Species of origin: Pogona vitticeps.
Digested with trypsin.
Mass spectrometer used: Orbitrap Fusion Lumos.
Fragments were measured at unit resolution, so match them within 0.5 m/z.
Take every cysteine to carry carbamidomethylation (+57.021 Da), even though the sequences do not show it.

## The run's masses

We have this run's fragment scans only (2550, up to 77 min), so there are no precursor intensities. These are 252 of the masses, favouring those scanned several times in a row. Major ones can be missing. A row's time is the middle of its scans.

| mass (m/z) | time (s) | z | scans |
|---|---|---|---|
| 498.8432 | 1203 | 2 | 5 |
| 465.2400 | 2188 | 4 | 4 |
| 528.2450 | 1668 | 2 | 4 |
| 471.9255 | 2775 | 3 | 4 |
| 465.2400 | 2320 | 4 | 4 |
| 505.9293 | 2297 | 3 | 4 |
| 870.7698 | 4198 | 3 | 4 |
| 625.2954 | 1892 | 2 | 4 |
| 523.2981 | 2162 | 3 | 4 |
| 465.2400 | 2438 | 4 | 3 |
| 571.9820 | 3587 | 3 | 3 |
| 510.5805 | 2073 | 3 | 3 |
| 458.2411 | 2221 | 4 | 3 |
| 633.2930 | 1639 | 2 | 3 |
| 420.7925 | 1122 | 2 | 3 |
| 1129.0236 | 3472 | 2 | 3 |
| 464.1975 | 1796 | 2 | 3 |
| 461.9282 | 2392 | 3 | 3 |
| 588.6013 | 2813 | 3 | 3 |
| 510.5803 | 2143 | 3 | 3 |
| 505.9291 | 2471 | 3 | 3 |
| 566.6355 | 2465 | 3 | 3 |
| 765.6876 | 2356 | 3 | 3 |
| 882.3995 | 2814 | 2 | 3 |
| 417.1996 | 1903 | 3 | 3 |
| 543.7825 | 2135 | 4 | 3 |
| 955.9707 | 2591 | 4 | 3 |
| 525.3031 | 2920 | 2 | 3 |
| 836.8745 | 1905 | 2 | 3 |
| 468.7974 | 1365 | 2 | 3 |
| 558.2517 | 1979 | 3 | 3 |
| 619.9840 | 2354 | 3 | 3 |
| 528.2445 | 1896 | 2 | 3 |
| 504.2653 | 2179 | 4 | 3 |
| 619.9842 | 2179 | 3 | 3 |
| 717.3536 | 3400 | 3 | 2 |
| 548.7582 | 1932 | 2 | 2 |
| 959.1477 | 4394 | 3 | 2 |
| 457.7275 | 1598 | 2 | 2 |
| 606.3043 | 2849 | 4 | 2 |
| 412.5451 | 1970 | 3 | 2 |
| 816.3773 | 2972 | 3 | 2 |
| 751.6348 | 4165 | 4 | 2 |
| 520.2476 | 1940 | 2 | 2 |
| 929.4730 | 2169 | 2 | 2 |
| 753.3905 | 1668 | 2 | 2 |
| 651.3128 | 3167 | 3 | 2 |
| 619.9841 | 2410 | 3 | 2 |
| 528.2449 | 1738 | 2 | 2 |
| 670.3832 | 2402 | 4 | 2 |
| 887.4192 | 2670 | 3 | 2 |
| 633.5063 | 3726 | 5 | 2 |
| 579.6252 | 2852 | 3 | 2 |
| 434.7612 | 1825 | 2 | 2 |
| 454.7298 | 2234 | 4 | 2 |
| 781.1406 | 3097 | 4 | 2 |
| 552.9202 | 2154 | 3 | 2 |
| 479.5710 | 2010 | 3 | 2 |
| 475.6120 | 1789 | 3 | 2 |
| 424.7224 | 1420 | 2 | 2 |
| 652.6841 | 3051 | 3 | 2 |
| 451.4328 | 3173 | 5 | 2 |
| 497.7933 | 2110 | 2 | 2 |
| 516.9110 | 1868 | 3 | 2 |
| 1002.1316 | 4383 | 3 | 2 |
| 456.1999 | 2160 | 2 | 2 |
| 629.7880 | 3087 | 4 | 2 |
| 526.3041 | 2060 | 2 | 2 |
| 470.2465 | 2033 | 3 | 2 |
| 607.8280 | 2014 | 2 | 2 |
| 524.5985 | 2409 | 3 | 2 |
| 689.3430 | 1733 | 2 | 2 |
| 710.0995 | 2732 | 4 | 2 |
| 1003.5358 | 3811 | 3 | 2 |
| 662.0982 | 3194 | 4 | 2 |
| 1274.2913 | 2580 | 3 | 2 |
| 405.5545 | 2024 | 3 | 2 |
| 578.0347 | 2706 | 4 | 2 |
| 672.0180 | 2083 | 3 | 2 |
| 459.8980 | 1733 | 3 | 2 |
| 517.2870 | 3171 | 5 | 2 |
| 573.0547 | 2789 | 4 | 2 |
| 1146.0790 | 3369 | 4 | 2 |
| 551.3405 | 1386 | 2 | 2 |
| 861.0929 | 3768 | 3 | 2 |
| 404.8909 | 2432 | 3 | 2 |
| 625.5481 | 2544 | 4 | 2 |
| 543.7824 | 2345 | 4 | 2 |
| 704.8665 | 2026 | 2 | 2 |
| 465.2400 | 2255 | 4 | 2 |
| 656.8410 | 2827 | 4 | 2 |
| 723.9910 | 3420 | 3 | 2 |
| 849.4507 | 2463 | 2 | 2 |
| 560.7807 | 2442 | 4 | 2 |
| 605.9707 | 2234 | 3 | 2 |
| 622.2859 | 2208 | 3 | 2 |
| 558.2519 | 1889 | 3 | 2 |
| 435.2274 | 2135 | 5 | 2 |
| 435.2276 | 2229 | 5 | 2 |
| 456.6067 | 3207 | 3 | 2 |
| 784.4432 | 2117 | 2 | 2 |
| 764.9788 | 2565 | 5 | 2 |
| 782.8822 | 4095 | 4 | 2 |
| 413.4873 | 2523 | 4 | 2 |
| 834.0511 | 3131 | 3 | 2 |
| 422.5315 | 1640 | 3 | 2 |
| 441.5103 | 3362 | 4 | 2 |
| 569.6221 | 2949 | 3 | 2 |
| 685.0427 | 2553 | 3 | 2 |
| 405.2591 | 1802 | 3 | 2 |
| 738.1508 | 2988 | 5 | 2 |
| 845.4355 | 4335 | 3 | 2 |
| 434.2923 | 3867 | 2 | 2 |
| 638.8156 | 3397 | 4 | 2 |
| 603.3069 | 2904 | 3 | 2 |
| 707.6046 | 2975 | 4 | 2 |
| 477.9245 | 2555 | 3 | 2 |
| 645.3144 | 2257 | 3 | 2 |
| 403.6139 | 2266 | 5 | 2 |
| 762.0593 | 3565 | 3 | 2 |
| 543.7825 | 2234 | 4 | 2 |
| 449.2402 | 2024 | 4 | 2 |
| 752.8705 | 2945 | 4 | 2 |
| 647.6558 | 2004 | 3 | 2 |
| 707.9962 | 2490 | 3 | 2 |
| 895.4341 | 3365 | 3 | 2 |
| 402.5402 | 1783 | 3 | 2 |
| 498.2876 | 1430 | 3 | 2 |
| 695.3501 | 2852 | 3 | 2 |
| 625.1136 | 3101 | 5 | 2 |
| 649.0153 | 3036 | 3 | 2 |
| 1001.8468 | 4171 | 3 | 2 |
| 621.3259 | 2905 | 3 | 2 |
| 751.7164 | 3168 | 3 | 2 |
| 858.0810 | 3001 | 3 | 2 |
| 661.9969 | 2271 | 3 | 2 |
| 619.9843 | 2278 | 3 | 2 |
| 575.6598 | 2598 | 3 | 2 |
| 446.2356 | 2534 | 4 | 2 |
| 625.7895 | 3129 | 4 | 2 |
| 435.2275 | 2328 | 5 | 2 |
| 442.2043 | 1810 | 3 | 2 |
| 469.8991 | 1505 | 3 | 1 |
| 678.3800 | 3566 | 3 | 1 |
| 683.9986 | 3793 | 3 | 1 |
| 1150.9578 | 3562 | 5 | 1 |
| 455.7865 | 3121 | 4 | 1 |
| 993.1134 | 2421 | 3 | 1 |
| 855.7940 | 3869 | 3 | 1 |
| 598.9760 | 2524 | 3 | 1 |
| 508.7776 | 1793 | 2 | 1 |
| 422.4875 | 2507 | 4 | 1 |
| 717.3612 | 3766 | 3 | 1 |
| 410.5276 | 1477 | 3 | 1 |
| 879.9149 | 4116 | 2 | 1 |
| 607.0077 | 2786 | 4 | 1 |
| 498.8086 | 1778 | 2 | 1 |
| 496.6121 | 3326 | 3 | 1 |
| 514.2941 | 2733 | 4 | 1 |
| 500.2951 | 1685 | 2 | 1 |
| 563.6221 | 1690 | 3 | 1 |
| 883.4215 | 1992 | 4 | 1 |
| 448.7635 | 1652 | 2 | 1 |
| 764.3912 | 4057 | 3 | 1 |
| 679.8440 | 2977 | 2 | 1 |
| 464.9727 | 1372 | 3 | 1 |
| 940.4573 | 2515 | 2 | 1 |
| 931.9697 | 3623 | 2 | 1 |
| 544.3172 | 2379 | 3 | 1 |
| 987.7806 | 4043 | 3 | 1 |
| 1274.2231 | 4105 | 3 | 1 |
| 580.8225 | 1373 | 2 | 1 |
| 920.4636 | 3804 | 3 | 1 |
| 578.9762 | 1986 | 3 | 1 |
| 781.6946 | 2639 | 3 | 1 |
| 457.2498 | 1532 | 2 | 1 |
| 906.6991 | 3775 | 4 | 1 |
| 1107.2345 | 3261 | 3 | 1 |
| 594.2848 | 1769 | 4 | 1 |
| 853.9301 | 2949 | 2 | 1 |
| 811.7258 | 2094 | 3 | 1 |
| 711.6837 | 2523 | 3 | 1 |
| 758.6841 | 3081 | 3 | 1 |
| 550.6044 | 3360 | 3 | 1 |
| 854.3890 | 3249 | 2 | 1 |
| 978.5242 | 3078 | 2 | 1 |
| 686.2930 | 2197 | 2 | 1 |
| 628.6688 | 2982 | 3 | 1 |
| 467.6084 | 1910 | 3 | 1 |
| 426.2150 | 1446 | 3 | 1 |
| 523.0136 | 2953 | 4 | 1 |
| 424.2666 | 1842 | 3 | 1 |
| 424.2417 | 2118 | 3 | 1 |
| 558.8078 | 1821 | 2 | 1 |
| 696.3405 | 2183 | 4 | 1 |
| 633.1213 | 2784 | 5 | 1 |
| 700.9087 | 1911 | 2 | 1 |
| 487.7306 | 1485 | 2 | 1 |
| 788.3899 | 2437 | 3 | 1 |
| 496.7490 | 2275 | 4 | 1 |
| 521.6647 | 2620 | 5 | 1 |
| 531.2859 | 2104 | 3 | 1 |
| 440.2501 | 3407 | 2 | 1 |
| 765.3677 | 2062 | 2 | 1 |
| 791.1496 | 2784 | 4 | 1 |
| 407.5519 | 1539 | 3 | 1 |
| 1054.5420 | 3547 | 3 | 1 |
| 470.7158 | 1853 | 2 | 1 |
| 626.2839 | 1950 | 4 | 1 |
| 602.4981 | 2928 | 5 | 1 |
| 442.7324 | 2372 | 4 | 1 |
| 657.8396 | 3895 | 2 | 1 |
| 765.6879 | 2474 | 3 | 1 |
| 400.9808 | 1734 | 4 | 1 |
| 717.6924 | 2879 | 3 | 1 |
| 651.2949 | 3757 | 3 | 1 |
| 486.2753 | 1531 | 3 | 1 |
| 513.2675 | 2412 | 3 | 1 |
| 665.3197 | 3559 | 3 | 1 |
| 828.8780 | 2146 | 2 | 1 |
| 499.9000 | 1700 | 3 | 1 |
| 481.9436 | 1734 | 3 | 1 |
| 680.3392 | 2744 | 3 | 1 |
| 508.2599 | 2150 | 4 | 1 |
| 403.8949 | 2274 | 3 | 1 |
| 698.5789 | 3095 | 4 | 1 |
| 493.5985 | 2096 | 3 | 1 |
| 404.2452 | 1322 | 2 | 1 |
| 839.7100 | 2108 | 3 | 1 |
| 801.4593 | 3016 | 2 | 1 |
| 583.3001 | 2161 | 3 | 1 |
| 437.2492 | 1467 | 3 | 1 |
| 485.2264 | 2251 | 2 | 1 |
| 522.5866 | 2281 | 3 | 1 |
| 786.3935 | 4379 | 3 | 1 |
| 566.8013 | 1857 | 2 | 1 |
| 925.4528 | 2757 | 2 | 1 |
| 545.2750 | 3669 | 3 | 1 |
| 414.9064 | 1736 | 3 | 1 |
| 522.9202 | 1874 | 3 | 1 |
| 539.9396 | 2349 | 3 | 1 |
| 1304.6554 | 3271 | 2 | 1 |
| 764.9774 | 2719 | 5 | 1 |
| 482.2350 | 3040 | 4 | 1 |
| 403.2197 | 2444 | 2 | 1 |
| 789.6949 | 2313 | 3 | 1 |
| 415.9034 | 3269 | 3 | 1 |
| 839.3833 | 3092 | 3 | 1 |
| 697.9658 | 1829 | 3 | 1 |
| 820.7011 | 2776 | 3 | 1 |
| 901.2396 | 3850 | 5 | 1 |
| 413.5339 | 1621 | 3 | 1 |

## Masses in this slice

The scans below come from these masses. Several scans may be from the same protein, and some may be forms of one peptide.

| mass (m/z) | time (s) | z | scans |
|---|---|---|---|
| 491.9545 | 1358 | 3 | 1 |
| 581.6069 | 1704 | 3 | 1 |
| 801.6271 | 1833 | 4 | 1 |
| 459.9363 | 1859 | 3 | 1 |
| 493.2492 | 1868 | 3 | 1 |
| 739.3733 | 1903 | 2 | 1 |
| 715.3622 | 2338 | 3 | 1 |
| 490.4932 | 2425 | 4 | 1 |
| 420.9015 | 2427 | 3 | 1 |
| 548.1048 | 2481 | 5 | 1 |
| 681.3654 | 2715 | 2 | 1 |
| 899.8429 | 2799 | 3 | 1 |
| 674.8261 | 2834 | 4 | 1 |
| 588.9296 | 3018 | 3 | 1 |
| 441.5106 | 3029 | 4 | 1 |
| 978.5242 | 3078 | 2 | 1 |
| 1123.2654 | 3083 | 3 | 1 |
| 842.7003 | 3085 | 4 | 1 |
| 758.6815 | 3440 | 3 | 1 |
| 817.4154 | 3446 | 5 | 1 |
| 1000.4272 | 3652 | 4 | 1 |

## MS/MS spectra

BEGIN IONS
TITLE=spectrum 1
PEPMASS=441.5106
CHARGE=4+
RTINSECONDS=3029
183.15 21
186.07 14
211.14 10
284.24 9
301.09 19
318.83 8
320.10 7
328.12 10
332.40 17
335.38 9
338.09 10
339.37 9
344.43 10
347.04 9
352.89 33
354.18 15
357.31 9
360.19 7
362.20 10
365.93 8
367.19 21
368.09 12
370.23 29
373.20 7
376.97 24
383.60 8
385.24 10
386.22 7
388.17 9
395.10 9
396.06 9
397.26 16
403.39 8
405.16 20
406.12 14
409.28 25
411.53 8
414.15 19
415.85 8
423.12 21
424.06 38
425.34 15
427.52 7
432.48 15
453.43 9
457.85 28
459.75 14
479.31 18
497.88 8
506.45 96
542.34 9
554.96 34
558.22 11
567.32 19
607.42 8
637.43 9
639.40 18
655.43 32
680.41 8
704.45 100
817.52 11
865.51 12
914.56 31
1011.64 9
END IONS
Fragment assignments:
| m/z | ion |
|---|---|
| 186.07 | b2 |
| 301.09 | b3 |
| 352.89 | y6++ |
| 376.97 | b7++ |
| 409.28 | y7++ |
| 414.15 | b4 |
| 425.34 | b8++ |
| 457.85 | y8++ |
| 479.31 | y4 |
| 506.45 | y9++ |
| 542.34 | b5 |
| 554.96 | y10++ |
| 607.42 | y5 |
| 655.43 | b6 |
| 704.45 | y6 |
| 817.52 | y7 |
| 914.56 | y8 |
| 1011.64 | y9 |
Call: GQDIKIPPPLPQFGKK
Estimated probability: 0.99
Also possible: none close

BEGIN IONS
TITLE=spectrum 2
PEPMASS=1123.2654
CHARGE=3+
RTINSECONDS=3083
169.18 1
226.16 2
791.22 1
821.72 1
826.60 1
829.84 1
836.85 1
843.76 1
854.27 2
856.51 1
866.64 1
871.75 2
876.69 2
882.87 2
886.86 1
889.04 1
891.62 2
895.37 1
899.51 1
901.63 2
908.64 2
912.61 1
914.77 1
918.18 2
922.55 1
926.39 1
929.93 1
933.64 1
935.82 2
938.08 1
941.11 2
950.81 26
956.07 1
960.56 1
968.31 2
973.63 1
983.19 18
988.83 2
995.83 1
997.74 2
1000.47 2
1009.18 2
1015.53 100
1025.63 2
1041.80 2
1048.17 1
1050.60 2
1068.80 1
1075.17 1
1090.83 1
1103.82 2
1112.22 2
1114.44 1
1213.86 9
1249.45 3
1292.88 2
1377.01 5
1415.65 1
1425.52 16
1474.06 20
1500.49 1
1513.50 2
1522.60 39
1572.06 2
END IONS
Fragment assignments:
| m/z | ion |
|---|---|
| 226.16 | b3 |
| 918.18 | y28+++ |
| 950.81 | y29+++ |
| 983.19 | y30+++ |
| 1015.53 | y31+++ |
| 1213.86 | y24++ |
| 1249.45 | y25++ |
| 1292.88 | y26++ |
| 1377.01 | y28++ |
| 1425.52 | y29++ |
| 1474.06 | y30++ |
| 1513.50 | y31-H2O++ |
| 1522.60 | y31++ |
Call: GAPVPPPPASAPAYTPPSISASSQAPAVARGTIQR
Estimated probability: 0.90
Also possible: none close

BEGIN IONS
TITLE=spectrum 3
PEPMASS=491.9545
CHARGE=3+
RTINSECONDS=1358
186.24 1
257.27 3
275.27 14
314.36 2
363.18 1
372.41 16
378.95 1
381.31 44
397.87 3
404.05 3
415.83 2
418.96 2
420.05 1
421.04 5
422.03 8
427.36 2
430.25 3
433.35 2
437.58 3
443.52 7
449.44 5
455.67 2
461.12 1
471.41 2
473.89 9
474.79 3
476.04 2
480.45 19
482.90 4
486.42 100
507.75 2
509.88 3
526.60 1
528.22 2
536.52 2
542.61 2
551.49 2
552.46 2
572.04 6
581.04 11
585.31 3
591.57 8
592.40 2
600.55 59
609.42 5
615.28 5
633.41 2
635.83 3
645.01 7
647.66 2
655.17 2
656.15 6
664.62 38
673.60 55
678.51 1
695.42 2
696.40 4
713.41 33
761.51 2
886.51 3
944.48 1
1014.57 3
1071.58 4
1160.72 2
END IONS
Fragment assignments: no assignments
Call: no peptide assigned

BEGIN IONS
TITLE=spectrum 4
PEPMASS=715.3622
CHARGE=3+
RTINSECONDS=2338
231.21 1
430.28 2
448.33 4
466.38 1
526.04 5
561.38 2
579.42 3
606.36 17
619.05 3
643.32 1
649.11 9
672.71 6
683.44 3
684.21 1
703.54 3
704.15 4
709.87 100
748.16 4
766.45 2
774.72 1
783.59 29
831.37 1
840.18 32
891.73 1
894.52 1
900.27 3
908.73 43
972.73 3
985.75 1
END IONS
Fragment assignments: no assignments
Call: no peptide assigned

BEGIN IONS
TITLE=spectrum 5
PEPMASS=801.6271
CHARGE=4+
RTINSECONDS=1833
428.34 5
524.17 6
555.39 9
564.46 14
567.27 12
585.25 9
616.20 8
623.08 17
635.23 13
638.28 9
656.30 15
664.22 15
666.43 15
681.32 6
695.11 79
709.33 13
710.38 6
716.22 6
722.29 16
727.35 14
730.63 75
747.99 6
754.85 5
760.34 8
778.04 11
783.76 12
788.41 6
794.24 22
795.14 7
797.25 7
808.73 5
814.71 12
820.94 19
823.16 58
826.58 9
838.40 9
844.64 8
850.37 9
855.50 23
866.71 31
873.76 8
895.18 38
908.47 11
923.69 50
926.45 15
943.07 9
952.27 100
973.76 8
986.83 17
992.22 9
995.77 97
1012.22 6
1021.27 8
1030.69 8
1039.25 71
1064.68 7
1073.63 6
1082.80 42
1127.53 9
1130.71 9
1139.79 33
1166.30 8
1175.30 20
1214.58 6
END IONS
Fragment assignments:
| m/z | ion |
|---|---|
| 555.39 | y4-NH3 |
| 564.46 | b15++ |
| 567.27 | b9-H2O |
| 585.25 | b9 |
| 623.08 | y13++ |
| 635.23 | y22+++ |
| 638.28 | b10-H2O |
| 656.30 | b10 |
| 664.22 | y23+++ |
| 666.43 | y14++ |
| 695.11 | y15++ |
| 709.33 | b11-H2O |
| 722.29 | y25+++ |
| 727.35 | b11 |
| 730.63 | y16++ |
| 783.76 | y27+++ |
| 797.25 | prec-H2O++++ |
| 823.16 | y18++ |
| 826.58 | y28+++ |
| 838.40 | b12-NH3 |
| 850.37 | y29+++ |
| 855.50 | b12 |
| 866.71 | y19++ |
| 895.18 | y20++ |
| 908.47 | b13-H2O or b24++ |
| 923.69 | y21++ |
| 926.45 | b13 |
| 943.07 | y22-H2O++ |
| 952.27 | y22++ |
| 995.77 | y23++ |
| 1039.25 | y24++ |
| 1073.63 | y10 |
| 1082.80 | y25++ |
| 1127.53 | b15 |
| 1130.71 | y11 |
| 1139.79 | y26++ |
| 1175.30 | y27++ |
| 1214.58 | b16 |
Call: GGGGGGGGQAAQANSSSGGGSGQAGSGGGSGSAAKQLRR
Estimated probability: 0.99
Also possible: none close

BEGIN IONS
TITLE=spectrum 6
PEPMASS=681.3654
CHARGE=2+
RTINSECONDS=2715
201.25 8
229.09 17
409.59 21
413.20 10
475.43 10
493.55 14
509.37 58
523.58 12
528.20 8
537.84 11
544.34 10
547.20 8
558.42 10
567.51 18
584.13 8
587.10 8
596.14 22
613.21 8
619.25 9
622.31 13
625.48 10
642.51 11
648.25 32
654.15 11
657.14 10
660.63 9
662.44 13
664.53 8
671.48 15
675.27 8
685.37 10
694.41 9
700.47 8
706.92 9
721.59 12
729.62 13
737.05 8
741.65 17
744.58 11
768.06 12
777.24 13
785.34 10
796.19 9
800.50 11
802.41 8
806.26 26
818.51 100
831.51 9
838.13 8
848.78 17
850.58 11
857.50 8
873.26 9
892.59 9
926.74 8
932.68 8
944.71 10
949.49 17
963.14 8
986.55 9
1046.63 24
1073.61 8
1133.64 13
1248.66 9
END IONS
Fragment assignments:
| m/z | ion |
|---|---|
| 201.25 | a2 |
| 229.09 | b2 |
| 413.20 | b4 |
| 475.43 | y8++ |
| 509.37 | y4 |
| 544.34 | b5 |
| 567.51 | y10++ |
| 622.31 | y5 |
| 721.59 | y6 |
| 818.51 | y7 |
| 949.49 | y8 |
| 1046.63 | y9 |
| 1133.64 | y10 |
| 1248.66 | y11 |
Call: IDSPMPVIPHQK
Estimated probability: 0.99
Also possible: none close

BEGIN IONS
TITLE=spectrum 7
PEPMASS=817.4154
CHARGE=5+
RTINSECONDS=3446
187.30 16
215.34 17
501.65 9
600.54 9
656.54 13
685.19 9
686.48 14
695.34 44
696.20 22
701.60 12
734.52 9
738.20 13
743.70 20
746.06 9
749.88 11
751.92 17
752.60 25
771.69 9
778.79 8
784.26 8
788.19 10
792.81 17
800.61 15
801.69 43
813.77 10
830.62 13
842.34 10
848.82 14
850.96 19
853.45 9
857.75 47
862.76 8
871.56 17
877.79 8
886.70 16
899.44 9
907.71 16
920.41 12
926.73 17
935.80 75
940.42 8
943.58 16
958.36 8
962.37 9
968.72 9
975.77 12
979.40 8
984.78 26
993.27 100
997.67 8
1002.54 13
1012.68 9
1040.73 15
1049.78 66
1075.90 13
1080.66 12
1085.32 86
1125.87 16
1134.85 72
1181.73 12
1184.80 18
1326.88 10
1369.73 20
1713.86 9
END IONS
Fragment assignments:
| m/z | ion |
|---|---|
| 187.30 | a2 |
| 215.34 | b2 |
| 701.60 | y6 |
| 749.88 | y13++ |
| 800.61 | y14++ |
| 830.62 | y7 |
| 853.45 | b9-NH3 |
| 857.75 | y15++ |
| 935.80 | y17++ |
| 940.42 | b10-NH3 |
| 943.58 | y8 |
| 958.36 | b19++ |
| 993.27 | y18++ or b20++ |
| 1049.78 | y19++ |
| 1080.66 | y9 |
| 1085.32 | y20++ or b32+++ |
| 1134.85 | y21++ |
| 1181.73 | y10 |
| 1326.88 | y25++ |
| 1369.73 | y12 |
| 1713.86 | y15 |
Call: ITPGSKSAQSQMSQGDLVVAIDGVNTEGMTHLEAQNKIK
Estimated probability: 0.90
Also possible: none close

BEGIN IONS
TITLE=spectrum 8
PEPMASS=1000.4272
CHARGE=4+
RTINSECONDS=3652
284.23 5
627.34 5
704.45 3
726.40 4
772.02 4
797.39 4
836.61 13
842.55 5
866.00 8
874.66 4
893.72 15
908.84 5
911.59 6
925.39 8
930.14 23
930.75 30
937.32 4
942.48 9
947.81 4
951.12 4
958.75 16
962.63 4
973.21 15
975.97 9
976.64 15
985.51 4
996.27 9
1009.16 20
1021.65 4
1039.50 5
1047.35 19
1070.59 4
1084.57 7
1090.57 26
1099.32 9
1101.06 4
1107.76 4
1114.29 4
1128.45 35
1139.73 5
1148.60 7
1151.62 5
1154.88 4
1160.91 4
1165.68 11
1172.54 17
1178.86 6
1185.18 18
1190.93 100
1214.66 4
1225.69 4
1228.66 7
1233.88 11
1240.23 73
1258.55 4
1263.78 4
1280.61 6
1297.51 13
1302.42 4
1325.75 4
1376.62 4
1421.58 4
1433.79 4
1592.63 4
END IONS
Fragment assignments:
| m/z | ion |
|---|---|
| 627.34 | y4 |
| 726.40 | y5 |
| 797.39 | y6 |
| 911.59 | y7 |
| 996.27 | prec-H2O++++ |
| 1039.50 | y8 |
| 1099.32 | b18++ |
| 1148.60 | b19++ |
| 1190.93 | y29-H2O+++ |
| 1228.66 | b20++ |
| 1258.55 | b10 |
| 1297.51 | y10 |
| 1421.58 | b11 |
| 1592.63 | b26-H2O++ |
Call: SWHPEEFNCAYCKTSLADVCFVEEQNAVYCER
Estimated probability: 0.90
Also possible: none close

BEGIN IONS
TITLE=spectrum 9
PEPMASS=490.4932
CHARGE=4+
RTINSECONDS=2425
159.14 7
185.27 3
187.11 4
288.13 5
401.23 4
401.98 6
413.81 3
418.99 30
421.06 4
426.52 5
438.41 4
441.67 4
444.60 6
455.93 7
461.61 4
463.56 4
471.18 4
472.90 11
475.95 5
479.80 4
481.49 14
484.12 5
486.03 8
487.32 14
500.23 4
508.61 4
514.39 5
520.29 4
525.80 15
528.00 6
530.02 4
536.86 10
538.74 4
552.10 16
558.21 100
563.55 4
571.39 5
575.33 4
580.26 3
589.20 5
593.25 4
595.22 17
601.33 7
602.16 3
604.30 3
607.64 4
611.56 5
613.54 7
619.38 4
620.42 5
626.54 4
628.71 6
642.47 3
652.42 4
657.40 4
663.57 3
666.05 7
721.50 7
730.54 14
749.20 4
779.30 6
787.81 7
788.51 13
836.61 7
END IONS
Fragment assignments:
| m/z | ion |
|---|---|
| 159.14 | b2 |
| 288.13 | b3 |
| 472.90 | b9++ |
| 481.49 | y12-H2O+++ |
| 486.03 | prec-H2O++++ |
| 487.32 | y12+++ |
| 500.23 | b5 |
| 525.80 | y13+++ |
| 536.86 | y9++ |
| 552.10 | y14-H2O+++ |
| 558.21 | y14+++ |
| 730.54 | y12++ |
Call: TGEPDEEEGTLRNSIRR
Estimated probability: 0.99
Also possible: none close

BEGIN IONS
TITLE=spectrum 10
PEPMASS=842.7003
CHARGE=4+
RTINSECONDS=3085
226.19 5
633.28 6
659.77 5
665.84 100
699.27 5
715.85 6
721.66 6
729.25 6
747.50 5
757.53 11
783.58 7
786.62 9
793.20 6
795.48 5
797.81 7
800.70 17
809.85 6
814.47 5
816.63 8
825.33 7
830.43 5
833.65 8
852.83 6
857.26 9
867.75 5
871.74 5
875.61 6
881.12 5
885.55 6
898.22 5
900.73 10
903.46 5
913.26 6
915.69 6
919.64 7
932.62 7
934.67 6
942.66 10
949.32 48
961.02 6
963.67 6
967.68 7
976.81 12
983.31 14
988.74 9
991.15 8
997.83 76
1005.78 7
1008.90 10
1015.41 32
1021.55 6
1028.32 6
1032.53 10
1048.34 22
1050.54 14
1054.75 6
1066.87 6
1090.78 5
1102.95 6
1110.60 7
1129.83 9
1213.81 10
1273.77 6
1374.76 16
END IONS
Same neutral mass as scan 2, in a different charge state and at about the same time. The peaks in common include scan 2's b3, y24++, y30+++ and y31+++.
Fragment assignments:
| m/z | ion |
|---|---|
| 226.19 | b3 |
| 665.84 | y20+++ |
| 721.66 | y14++ |
| 783.58 | y7-H2O |
| 800.70 | y16++ |
| 857.26 | y17++ |
| 871.74 | b10 |
| 900.73 | y8 or y18++ |
| 919.64 | b20-H2O++ |
| 942.66 | b11 |
| 949.32 | y19++ |
| 983.31 | y30+++ |
| 988.74 | y20-H2O++ |
| 997.83 | y20++ |
| 1015.41 | y31+++ |
| 1021.55 | b12-H2O |
| 1048.34 | y21++ |
| 1110.60 | b13 |
| 1129.83 | y22++ |
| 1213.81 | y24++ |
| 1273.77 | b14 |
| 1374.76 | b15 |
Call: GAPVPPPPASAPAYTPPSISASSQAPAVARGTIQR
Estimated probability: 0.90
Also possible: none close

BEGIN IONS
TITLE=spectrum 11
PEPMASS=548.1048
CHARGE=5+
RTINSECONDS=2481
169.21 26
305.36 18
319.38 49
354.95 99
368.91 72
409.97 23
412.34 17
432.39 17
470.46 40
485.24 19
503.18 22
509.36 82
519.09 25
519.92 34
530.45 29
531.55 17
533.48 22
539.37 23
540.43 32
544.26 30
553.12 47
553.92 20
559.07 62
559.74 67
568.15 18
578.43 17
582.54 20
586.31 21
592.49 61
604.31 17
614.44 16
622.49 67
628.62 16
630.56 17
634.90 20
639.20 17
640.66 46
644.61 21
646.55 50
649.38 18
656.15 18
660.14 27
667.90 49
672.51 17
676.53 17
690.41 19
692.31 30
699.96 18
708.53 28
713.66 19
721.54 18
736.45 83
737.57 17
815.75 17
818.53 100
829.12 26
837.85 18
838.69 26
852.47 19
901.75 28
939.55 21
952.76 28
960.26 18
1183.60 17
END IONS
Relative to scan 6, this peptide measures about 1374.77 Da heavier. Recurring here: that scan's y4, y5, y6 and y7.
Fragment assignments:
| m/z | ion |
|---|---|
| 319.38 | b6++ |
| 368.91 | b7++ |
| 409.97 | y7++ |
| 412.34 | y3 |
| 509.36 | y4 |
| 540.43 | b5 |
| 559.07 | b16+++ |
| 622.49 | y5 |
| 640.66 | b18+++ |
| 667.90 | y18+++ |
| 708.53 | a7 |
| 721.54 | y6 |
| 736.45 | b7 |
| 737.57 | b7 iso1 |
| 818.53 | y7 |
| 829.12 | b16-H2O++ |
| 952.76 | y17++ |
| 960.26 | b18++ |
Call: SKRPAPVPTATPRIDSPM(ox)PVIPHQK
Estimated probability: 0.99
Also possible: none close

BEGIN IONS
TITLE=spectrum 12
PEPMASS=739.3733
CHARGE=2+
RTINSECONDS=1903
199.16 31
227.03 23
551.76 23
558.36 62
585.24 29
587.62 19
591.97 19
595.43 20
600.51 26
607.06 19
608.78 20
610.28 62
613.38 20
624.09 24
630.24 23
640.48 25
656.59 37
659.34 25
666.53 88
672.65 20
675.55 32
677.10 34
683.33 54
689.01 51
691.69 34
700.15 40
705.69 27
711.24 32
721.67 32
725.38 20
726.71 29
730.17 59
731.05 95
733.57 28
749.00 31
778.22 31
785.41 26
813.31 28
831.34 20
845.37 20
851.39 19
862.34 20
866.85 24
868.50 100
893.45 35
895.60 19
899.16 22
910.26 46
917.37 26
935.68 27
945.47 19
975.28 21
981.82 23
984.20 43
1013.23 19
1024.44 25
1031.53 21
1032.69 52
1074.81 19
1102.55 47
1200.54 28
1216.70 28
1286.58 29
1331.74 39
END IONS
Fragment assignments:
| m/z | ion |
|---|---|
| 551.76 | b10++ |
| 585.24 | b5 |
| 608.78 | b11++ |
| 610.28 | y5 |
| 666.53 | b12++ |
| 725.38 | y6 |
| 730.17 | prec-H2O++ |
| 851.39 | b8-NH3 |
| 868.50 | b8 |
| 893.45 | y8 |
| 1031.53 | b9 |
| 1102.55 | b10 |
| 1216.70 | b11 |
| 1331.74 | b12 |
Call: SVRKNPADYANDK
Estimated probability: 0.99
Also possible: none close

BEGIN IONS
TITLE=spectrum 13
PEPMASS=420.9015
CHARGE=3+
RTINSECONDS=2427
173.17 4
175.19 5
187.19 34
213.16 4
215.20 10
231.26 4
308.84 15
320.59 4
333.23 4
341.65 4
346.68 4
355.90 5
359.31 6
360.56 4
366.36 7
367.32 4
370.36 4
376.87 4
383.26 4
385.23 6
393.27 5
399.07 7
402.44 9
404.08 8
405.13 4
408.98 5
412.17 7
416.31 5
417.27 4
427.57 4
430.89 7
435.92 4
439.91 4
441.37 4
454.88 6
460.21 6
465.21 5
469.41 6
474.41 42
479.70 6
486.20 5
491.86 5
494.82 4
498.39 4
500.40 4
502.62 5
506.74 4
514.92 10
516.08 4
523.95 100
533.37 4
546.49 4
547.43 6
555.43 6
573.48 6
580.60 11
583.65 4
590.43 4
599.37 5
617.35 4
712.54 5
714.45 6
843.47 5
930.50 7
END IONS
Fragment assignments:
| m/z | ion |
|---|---|
| 175.19 | y1 |
| 187.19 | a2 |
| 215.20 | b2 |
| 308.84 | y5++ |
| 474.41 | y8++ |
| 514.92 | y9-H2O++ |
| 523.95 | y9++ |
| 580.60 | y10++ |
Call: TLVSEDTARIR
Estimated probability: 0.99
Also possible: none close

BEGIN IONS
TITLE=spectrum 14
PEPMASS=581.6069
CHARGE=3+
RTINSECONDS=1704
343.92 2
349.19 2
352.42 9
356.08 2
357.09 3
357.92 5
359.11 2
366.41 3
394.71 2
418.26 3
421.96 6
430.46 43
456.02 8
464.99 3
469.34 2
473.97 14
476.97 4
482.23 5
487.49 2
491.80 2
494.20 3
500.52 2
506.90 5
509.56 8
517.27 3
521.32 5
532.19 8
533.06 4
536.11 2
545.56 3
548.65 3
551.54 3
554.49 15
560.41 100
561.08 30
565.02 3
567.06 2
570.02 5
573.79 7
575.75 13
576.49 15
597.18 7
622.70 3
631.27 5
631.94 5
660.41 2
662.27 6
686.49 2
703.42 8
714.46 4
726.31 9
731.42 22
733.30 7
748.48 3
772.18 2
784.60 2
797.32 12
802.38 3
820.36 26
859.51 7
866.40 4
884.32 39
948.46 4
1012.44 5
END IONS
Fragment assignments: no assignments
Call: unidentified

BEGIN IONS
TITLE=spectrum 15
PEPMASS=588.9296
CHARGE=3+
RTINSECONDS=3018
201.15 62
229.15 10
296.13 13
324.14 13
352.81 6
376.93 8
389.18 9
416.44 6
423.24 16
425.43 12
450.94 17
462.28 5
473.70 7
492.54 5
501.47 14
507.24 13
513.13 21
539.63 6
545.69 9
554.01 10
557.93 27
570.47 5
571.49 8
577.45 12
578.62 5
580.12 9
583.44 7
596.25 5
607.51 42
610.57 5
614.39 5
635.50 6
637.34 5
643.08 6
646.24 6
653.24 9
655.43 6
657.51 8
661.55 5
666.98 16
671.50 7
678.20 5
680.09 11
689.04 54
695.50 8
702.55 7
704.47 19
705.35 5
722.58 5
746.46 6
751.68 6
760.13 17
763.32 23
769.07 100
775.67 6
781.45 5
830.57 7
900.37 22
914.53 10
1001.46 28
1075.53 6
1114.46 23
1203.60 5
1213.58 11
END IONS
Fragment assignments: no assignments
Call: no confident match

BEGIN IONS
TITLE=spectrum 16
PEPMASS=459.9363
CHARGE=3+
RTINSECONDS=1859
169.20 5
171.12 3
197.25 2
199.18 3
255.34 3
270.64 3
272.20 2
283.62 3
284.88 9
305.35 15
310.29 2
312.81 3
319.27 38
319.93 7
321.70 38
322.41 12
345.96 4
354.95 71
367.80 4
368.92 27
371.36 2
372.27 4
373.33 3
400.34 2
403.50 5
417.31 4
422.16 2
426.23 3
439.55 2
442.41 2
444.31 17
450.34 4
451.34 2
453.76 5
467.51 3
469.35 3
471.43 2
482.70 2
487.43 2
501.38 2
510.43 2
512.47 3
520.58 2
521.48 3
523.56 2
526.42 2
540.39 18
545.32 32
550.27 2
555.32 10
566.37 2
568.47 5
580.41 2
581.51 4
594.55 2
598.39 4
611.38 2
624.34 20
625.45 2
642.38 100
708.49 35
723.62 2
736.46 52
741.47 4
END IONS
Relative to scan 11, the neutral mass is about 1358.70 Da lighter. Recurring here: that scan's b5, b6++, b7 and b7++.
Fragment assignments:
| m/z | ion |
|---|---|
| 199.18 | b2-NH3 |
| 272.20 | y2 |
| 319.27 | b6++ |
| 321.70 | y6++ |
| 368.92 | b7++ |
| 372.27 | b3 |
| 417.31 | b8++ |
| 426.23 | y4-H2O |
| 444.31 | y4 |
| 469.35 | b4 |
| 540.39 | b5 |
| 545.32 | y5 |
| 624.34 | y6-H2O |
| 625.45 | y6-H2O iso1 |
| 642.38 | y6 |
| 736.46 | b7 |
| 741.47 | y7 |
Call: SKRPAPVPTATPR
Estimated probability: 0.99
Also possible: none close

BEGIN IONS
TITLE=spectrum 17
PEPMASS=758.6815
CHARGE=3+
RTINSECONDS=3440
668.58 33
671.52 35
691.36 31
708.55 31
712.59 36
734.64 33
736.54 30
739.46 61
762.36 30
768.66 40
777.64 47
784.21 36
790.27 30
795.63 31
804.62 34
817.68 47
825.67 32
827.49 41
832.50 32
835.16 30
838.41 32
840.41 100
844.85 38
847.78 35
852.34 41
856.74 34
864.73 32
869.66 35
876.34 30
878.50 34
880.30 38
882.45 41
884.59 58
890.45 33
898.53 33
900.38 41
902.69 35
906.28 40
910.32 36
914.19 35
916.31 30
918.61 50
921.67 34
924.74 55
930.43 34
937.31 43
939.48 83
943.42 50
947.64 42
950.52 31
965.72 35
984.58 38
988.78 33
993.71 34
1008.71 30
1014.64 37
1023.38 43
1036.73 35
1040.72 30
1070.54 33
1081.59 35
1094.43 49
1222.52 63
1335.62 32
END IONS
Fragment assignments:
| m/z | ion |
|---|---|
| 668.58 | b11++ |
| 739.46 | y5 |
| 768.66 | b13++ |
| 840.41 | y6 |
| 939.48 | y7 |
| 1094.43 | b9 |
| 1222.52 | b10 |
| 1335.62 | b11 |
Call: LDDGYRVCDQIVTCFQER
Estimated probability: 0.99
Also possible: none close

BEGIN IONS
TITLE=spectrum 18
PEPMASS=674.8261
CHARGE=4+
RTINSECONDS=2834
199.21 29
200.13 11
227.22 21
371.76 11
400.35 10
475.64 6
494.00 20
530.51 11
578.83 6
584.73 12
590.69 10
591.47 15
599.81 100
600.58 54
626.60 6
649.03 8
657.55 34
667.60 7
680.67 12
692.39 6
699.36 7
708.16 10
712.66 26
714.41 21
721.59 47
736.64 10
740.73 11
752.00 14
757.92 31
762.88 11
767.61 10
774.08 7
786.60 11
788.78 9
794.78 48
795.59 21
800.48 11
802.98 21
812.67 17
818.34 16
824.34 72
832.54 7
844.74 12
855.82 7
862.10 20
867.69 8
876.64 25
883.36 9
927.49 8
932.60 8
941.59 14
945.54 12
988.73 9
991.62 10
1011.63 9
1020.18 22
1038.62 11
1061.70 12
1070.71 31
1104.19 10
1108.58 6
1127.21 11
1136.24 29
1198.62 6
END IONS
Fragment assignments:
| m/z | ion |
|---|---|
| 199.21 | a2 |
| 227.22 | b2 |
| 371.76 | y6++ |
| 494.00 | y8++ |
| 530.51 | y13+++ |
| 584.73 | y14+++ |
| 599.81 | y10++ |
| 657.55 | y11++ |
| 680.67 | y17+++ |
| 692.39 | b12++ |
| 721.59 | y12++ |
| 757.92 | y19+++ |
| 794.78 | y13++ |
| 800.48 | y20+++ |
| 824.34 | y21+++ |
| 862.10 | y22+++ |
| 876.64 | y14++ |
| 927.49 | b9-H2O |
| 945.54 | b9 |
| 991.62 | y16++ |
| 1020.18 | y17++ |
| 1070.71 | y18++ |
| 1108.58 | b10 |
| 1136.24 | y19++ |
| 1198.62 | y10 |
Call: ILAQMTGTEYM(ox)QDPDEDALRRAR
Estimated probability: 0.99
Also possible: none close

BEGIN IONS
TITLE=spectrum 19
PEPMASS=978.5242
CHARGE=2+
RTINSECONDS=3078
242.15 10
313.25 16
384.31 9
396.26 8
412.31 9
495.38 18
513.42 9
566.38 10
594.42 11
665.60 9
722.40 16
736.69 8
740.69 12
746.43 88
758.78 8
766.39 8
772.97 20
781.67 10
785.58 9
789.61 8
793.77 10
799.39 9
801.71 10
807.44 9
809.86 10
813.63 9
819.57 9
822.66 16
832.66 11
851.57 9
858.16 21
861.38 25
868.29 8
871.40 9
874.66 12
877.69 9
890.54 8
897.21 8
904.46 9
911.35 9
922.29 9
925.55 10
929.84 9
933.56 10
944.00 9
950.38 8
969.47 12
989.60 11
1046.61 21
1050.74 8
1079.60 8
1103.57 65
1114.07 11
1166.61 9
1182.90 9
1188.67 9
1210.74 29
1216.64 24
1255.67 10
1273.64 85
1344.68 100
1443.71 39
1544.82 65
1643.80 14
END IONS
Fragment assignments:
| m/z | ion |
|---|---|
| 242.15 | b3 |
| 313.25 | b4 |
| 384.31 | a5 |
| 412.31 | b5 |
| 495.38 | b6-H2O |
| 513.42 | b6 |
| 594.42 | b7-H2O |
| 722.40 | b9-H2O or y14++ |
| 746.43 | y6 |
| 772.97 | y15++ |
| 822.66 | y16++ |
| 858.16 | y17++ |
| 861.38 | y7 |
| 969.47 | prec-H2O++ |
| 989.60 | y8 |
| 1046.61 | y9 |
| 1103.57 | y10 |
| 1210.74 | b14 |
| 1216.64 | y11 |
| 1255.67 | y12-H2O |
| 1273.64 | y12 |
| 1344.68 | y13 |
| 1443.71 | y14 |
| 1544.82 | y15 |
| 1643.80 | y16 |
Call: AGIAVTVAGLGGKDPVQCSR
Estimated probability: 0.99
Also possible: none close

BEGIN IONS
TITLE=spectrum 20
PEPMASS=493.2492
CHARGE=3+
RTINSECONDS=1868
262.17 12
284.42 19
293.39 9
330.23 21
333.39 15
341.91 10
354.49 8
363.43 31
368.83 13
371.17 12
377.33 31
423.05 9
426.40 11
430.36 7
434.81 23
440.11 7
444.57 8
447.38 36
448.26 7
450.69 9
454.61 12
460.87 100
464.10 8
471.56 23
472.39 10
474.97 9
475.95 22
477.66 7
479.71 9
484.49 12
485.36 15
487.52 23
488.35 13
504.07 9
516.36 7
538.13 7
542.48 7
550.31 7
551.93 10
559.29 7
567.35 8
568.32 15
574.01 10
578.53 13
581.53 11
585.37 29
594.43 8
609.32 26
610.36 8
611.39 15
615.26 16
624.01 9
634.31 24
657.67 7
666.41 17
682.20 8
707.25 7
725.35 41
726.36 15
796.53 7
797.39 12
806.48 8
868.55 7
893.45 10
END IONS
Same neutral mass as scan 12, at another charge. Shared peaks include that scan's b5, b8, b10++, b12++, y6 and y8.
Fragment assignments:
| m/z | ion |
|---|---|
| 262.17 | y2 |
| 293.39 | b5++ |
| 341.91 | b6++ |
| 363.43 | y6++ |
| 377.33 | b7++ |
| 430.36 | y4-NH3 |
| 434.81 | b8++ |
| 447.38 | y4 or y8++ |
| 471.56 | b4 |
| 487.52 | prec-H2O+++ |
| 516.36 | b9++ |
| 551.93 | b10++ |
| 567.35 | b5-H2O |
| 568.32 | y10++ or b5-NH3 |
| 585.37 | b5 |
| 666.41 | b12++ |
| 725.35 | y6 |
| 726.36 | y6 iso1 |
| 796.53 | y7 |
| 868.55 | b8 |
| 893.45 | y8 |
Call: SVRKNPADYANDK
Estimated probability: 0.99
Also possible: none close

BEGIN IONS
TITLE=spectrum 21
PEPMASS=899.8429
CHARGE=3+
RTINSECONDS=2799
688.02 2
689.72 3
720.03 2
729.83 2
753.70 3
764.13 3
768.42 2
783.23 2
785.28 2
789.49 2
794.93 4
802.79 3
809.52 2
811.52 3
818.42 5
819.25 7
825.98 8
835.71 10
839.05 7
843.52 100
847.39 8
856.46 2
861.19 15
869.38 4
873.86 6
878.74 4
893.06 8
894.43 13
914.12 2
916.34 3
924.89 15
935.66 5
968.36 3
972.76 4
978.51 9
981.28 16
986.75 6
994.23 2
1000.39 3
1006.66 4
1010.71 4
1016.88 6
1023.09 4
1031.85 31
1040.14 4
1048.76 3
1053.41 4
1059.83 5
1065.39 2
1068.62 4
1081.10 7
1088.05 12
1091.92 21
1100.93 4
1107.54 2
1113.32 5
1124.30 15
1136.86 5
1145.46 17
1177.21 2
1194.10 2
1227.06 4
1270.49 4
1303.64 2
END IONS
Fragment assignments:
| m/z | ion |
|---|---|
| 847.39 | y23+++ |
| 924.89 | y17++ |
| 981.28 | y18++ |
| 1006.66 | y10 |
| 1031.85 | y19++ |
| 1088.05 | y20++ |
| 1145.46 | y21++ |
Call: SASYNLTLTLQKSKRPAPVPTATPR
Estimated probability: 0.99
Also possible: none close

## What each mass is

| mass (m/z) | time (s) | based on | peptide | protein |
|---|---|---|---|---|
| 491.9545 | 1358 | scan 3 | unknown | - |
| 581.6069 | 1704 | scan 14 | unknown | - |
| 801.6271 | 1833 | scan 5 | GGGGGGGGQAAQANSSSGGGSGQAGSGGGSGSAAKQLRR | SERBP1 |
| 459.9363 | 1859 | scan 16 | SKRPAPVPTATPR | LDB3 |
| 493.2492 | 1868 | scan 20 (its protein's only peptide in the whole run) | SVRKNPADYANDK | UQCRQ (rests on one peptide) |
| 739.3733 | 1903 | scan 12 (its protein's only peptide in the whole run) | SVRKNPADYANDK | UQCRQ (rests on one peptide) |
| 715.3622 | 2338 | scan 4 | unknown | - |
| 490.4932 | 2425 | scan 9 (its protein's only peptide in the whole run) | TGEPDEEEGTLRNSIRR | FXYD domain-containing ion transport regulator (A0A6J0VC83) (rests on one peptide) |
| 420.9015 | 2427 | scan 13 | TLVSEDTARIR | Protein kinase C and casein kinase II substrate protein 3-like isoform X1 (A0ABM5GSM1) |
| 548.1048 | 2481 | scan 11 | SKRPAPVPTATPRIDSPM(ox)PVIPHQK | LDB3 |
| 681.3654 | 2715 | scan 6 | IDSPMPVIPHQK | LDB3 |
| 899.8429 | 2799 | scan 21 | SASYNLTLTLQKSKRPAPVPTATPR | LDB3 |
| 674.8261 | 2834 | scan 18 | ILAQMTGTEYM(ox)QDPDEDALRRAR | a variant or close relative of LDB3 |
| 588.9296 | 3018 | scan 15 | unknown | - |
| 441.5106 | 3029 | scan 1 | GQDIKIPPPLPQFGKK | CKMT2 |
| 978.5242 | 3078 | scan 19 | AGIAVTVAGLGGKDPVQCSR | PARK7 |
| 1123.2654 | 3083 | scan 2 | GAPVPPPPASAPAYTPPSISASSQAPAVARGTIQR | LDB3 |
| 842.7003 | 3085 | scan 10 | GAPVPPPPASAPAYTPPSISASSQAPAVARGTIQR | LDB3 |
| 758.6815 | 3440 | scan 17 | LDDGYRVCDQIVTCFQER | Protein kinase C and casein kinase II substrate protein 3-like isoform X1 (A0ABM5GSM1) |
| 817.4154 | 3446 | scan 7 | ITPGSKSAQSQMSQGDLVVAIDGVNTEGMTHLEAQNKIK | LDB3 |
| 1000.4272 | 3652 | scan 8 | SWHPEEFNCAYCKTSLADVCFVEEQNAVYCER | LDB3 |

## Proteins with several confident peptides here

- Scans 2, 6, 7, 8, 10, 11, 16, 18 and 21: 8 peptides of LIM domain-binding protein 3 isoform X1 (LDB3, A0A6J0ULN4) or of its close relatives.
- Scans 13 and 17: 2 peptides of Protein kinase C and casein kinase II substrate protein 3-like isoform X1 (LOC110078592, A0ABM5GSM1). These scans cover residues 103-120 and 175-185 of its 478 residues.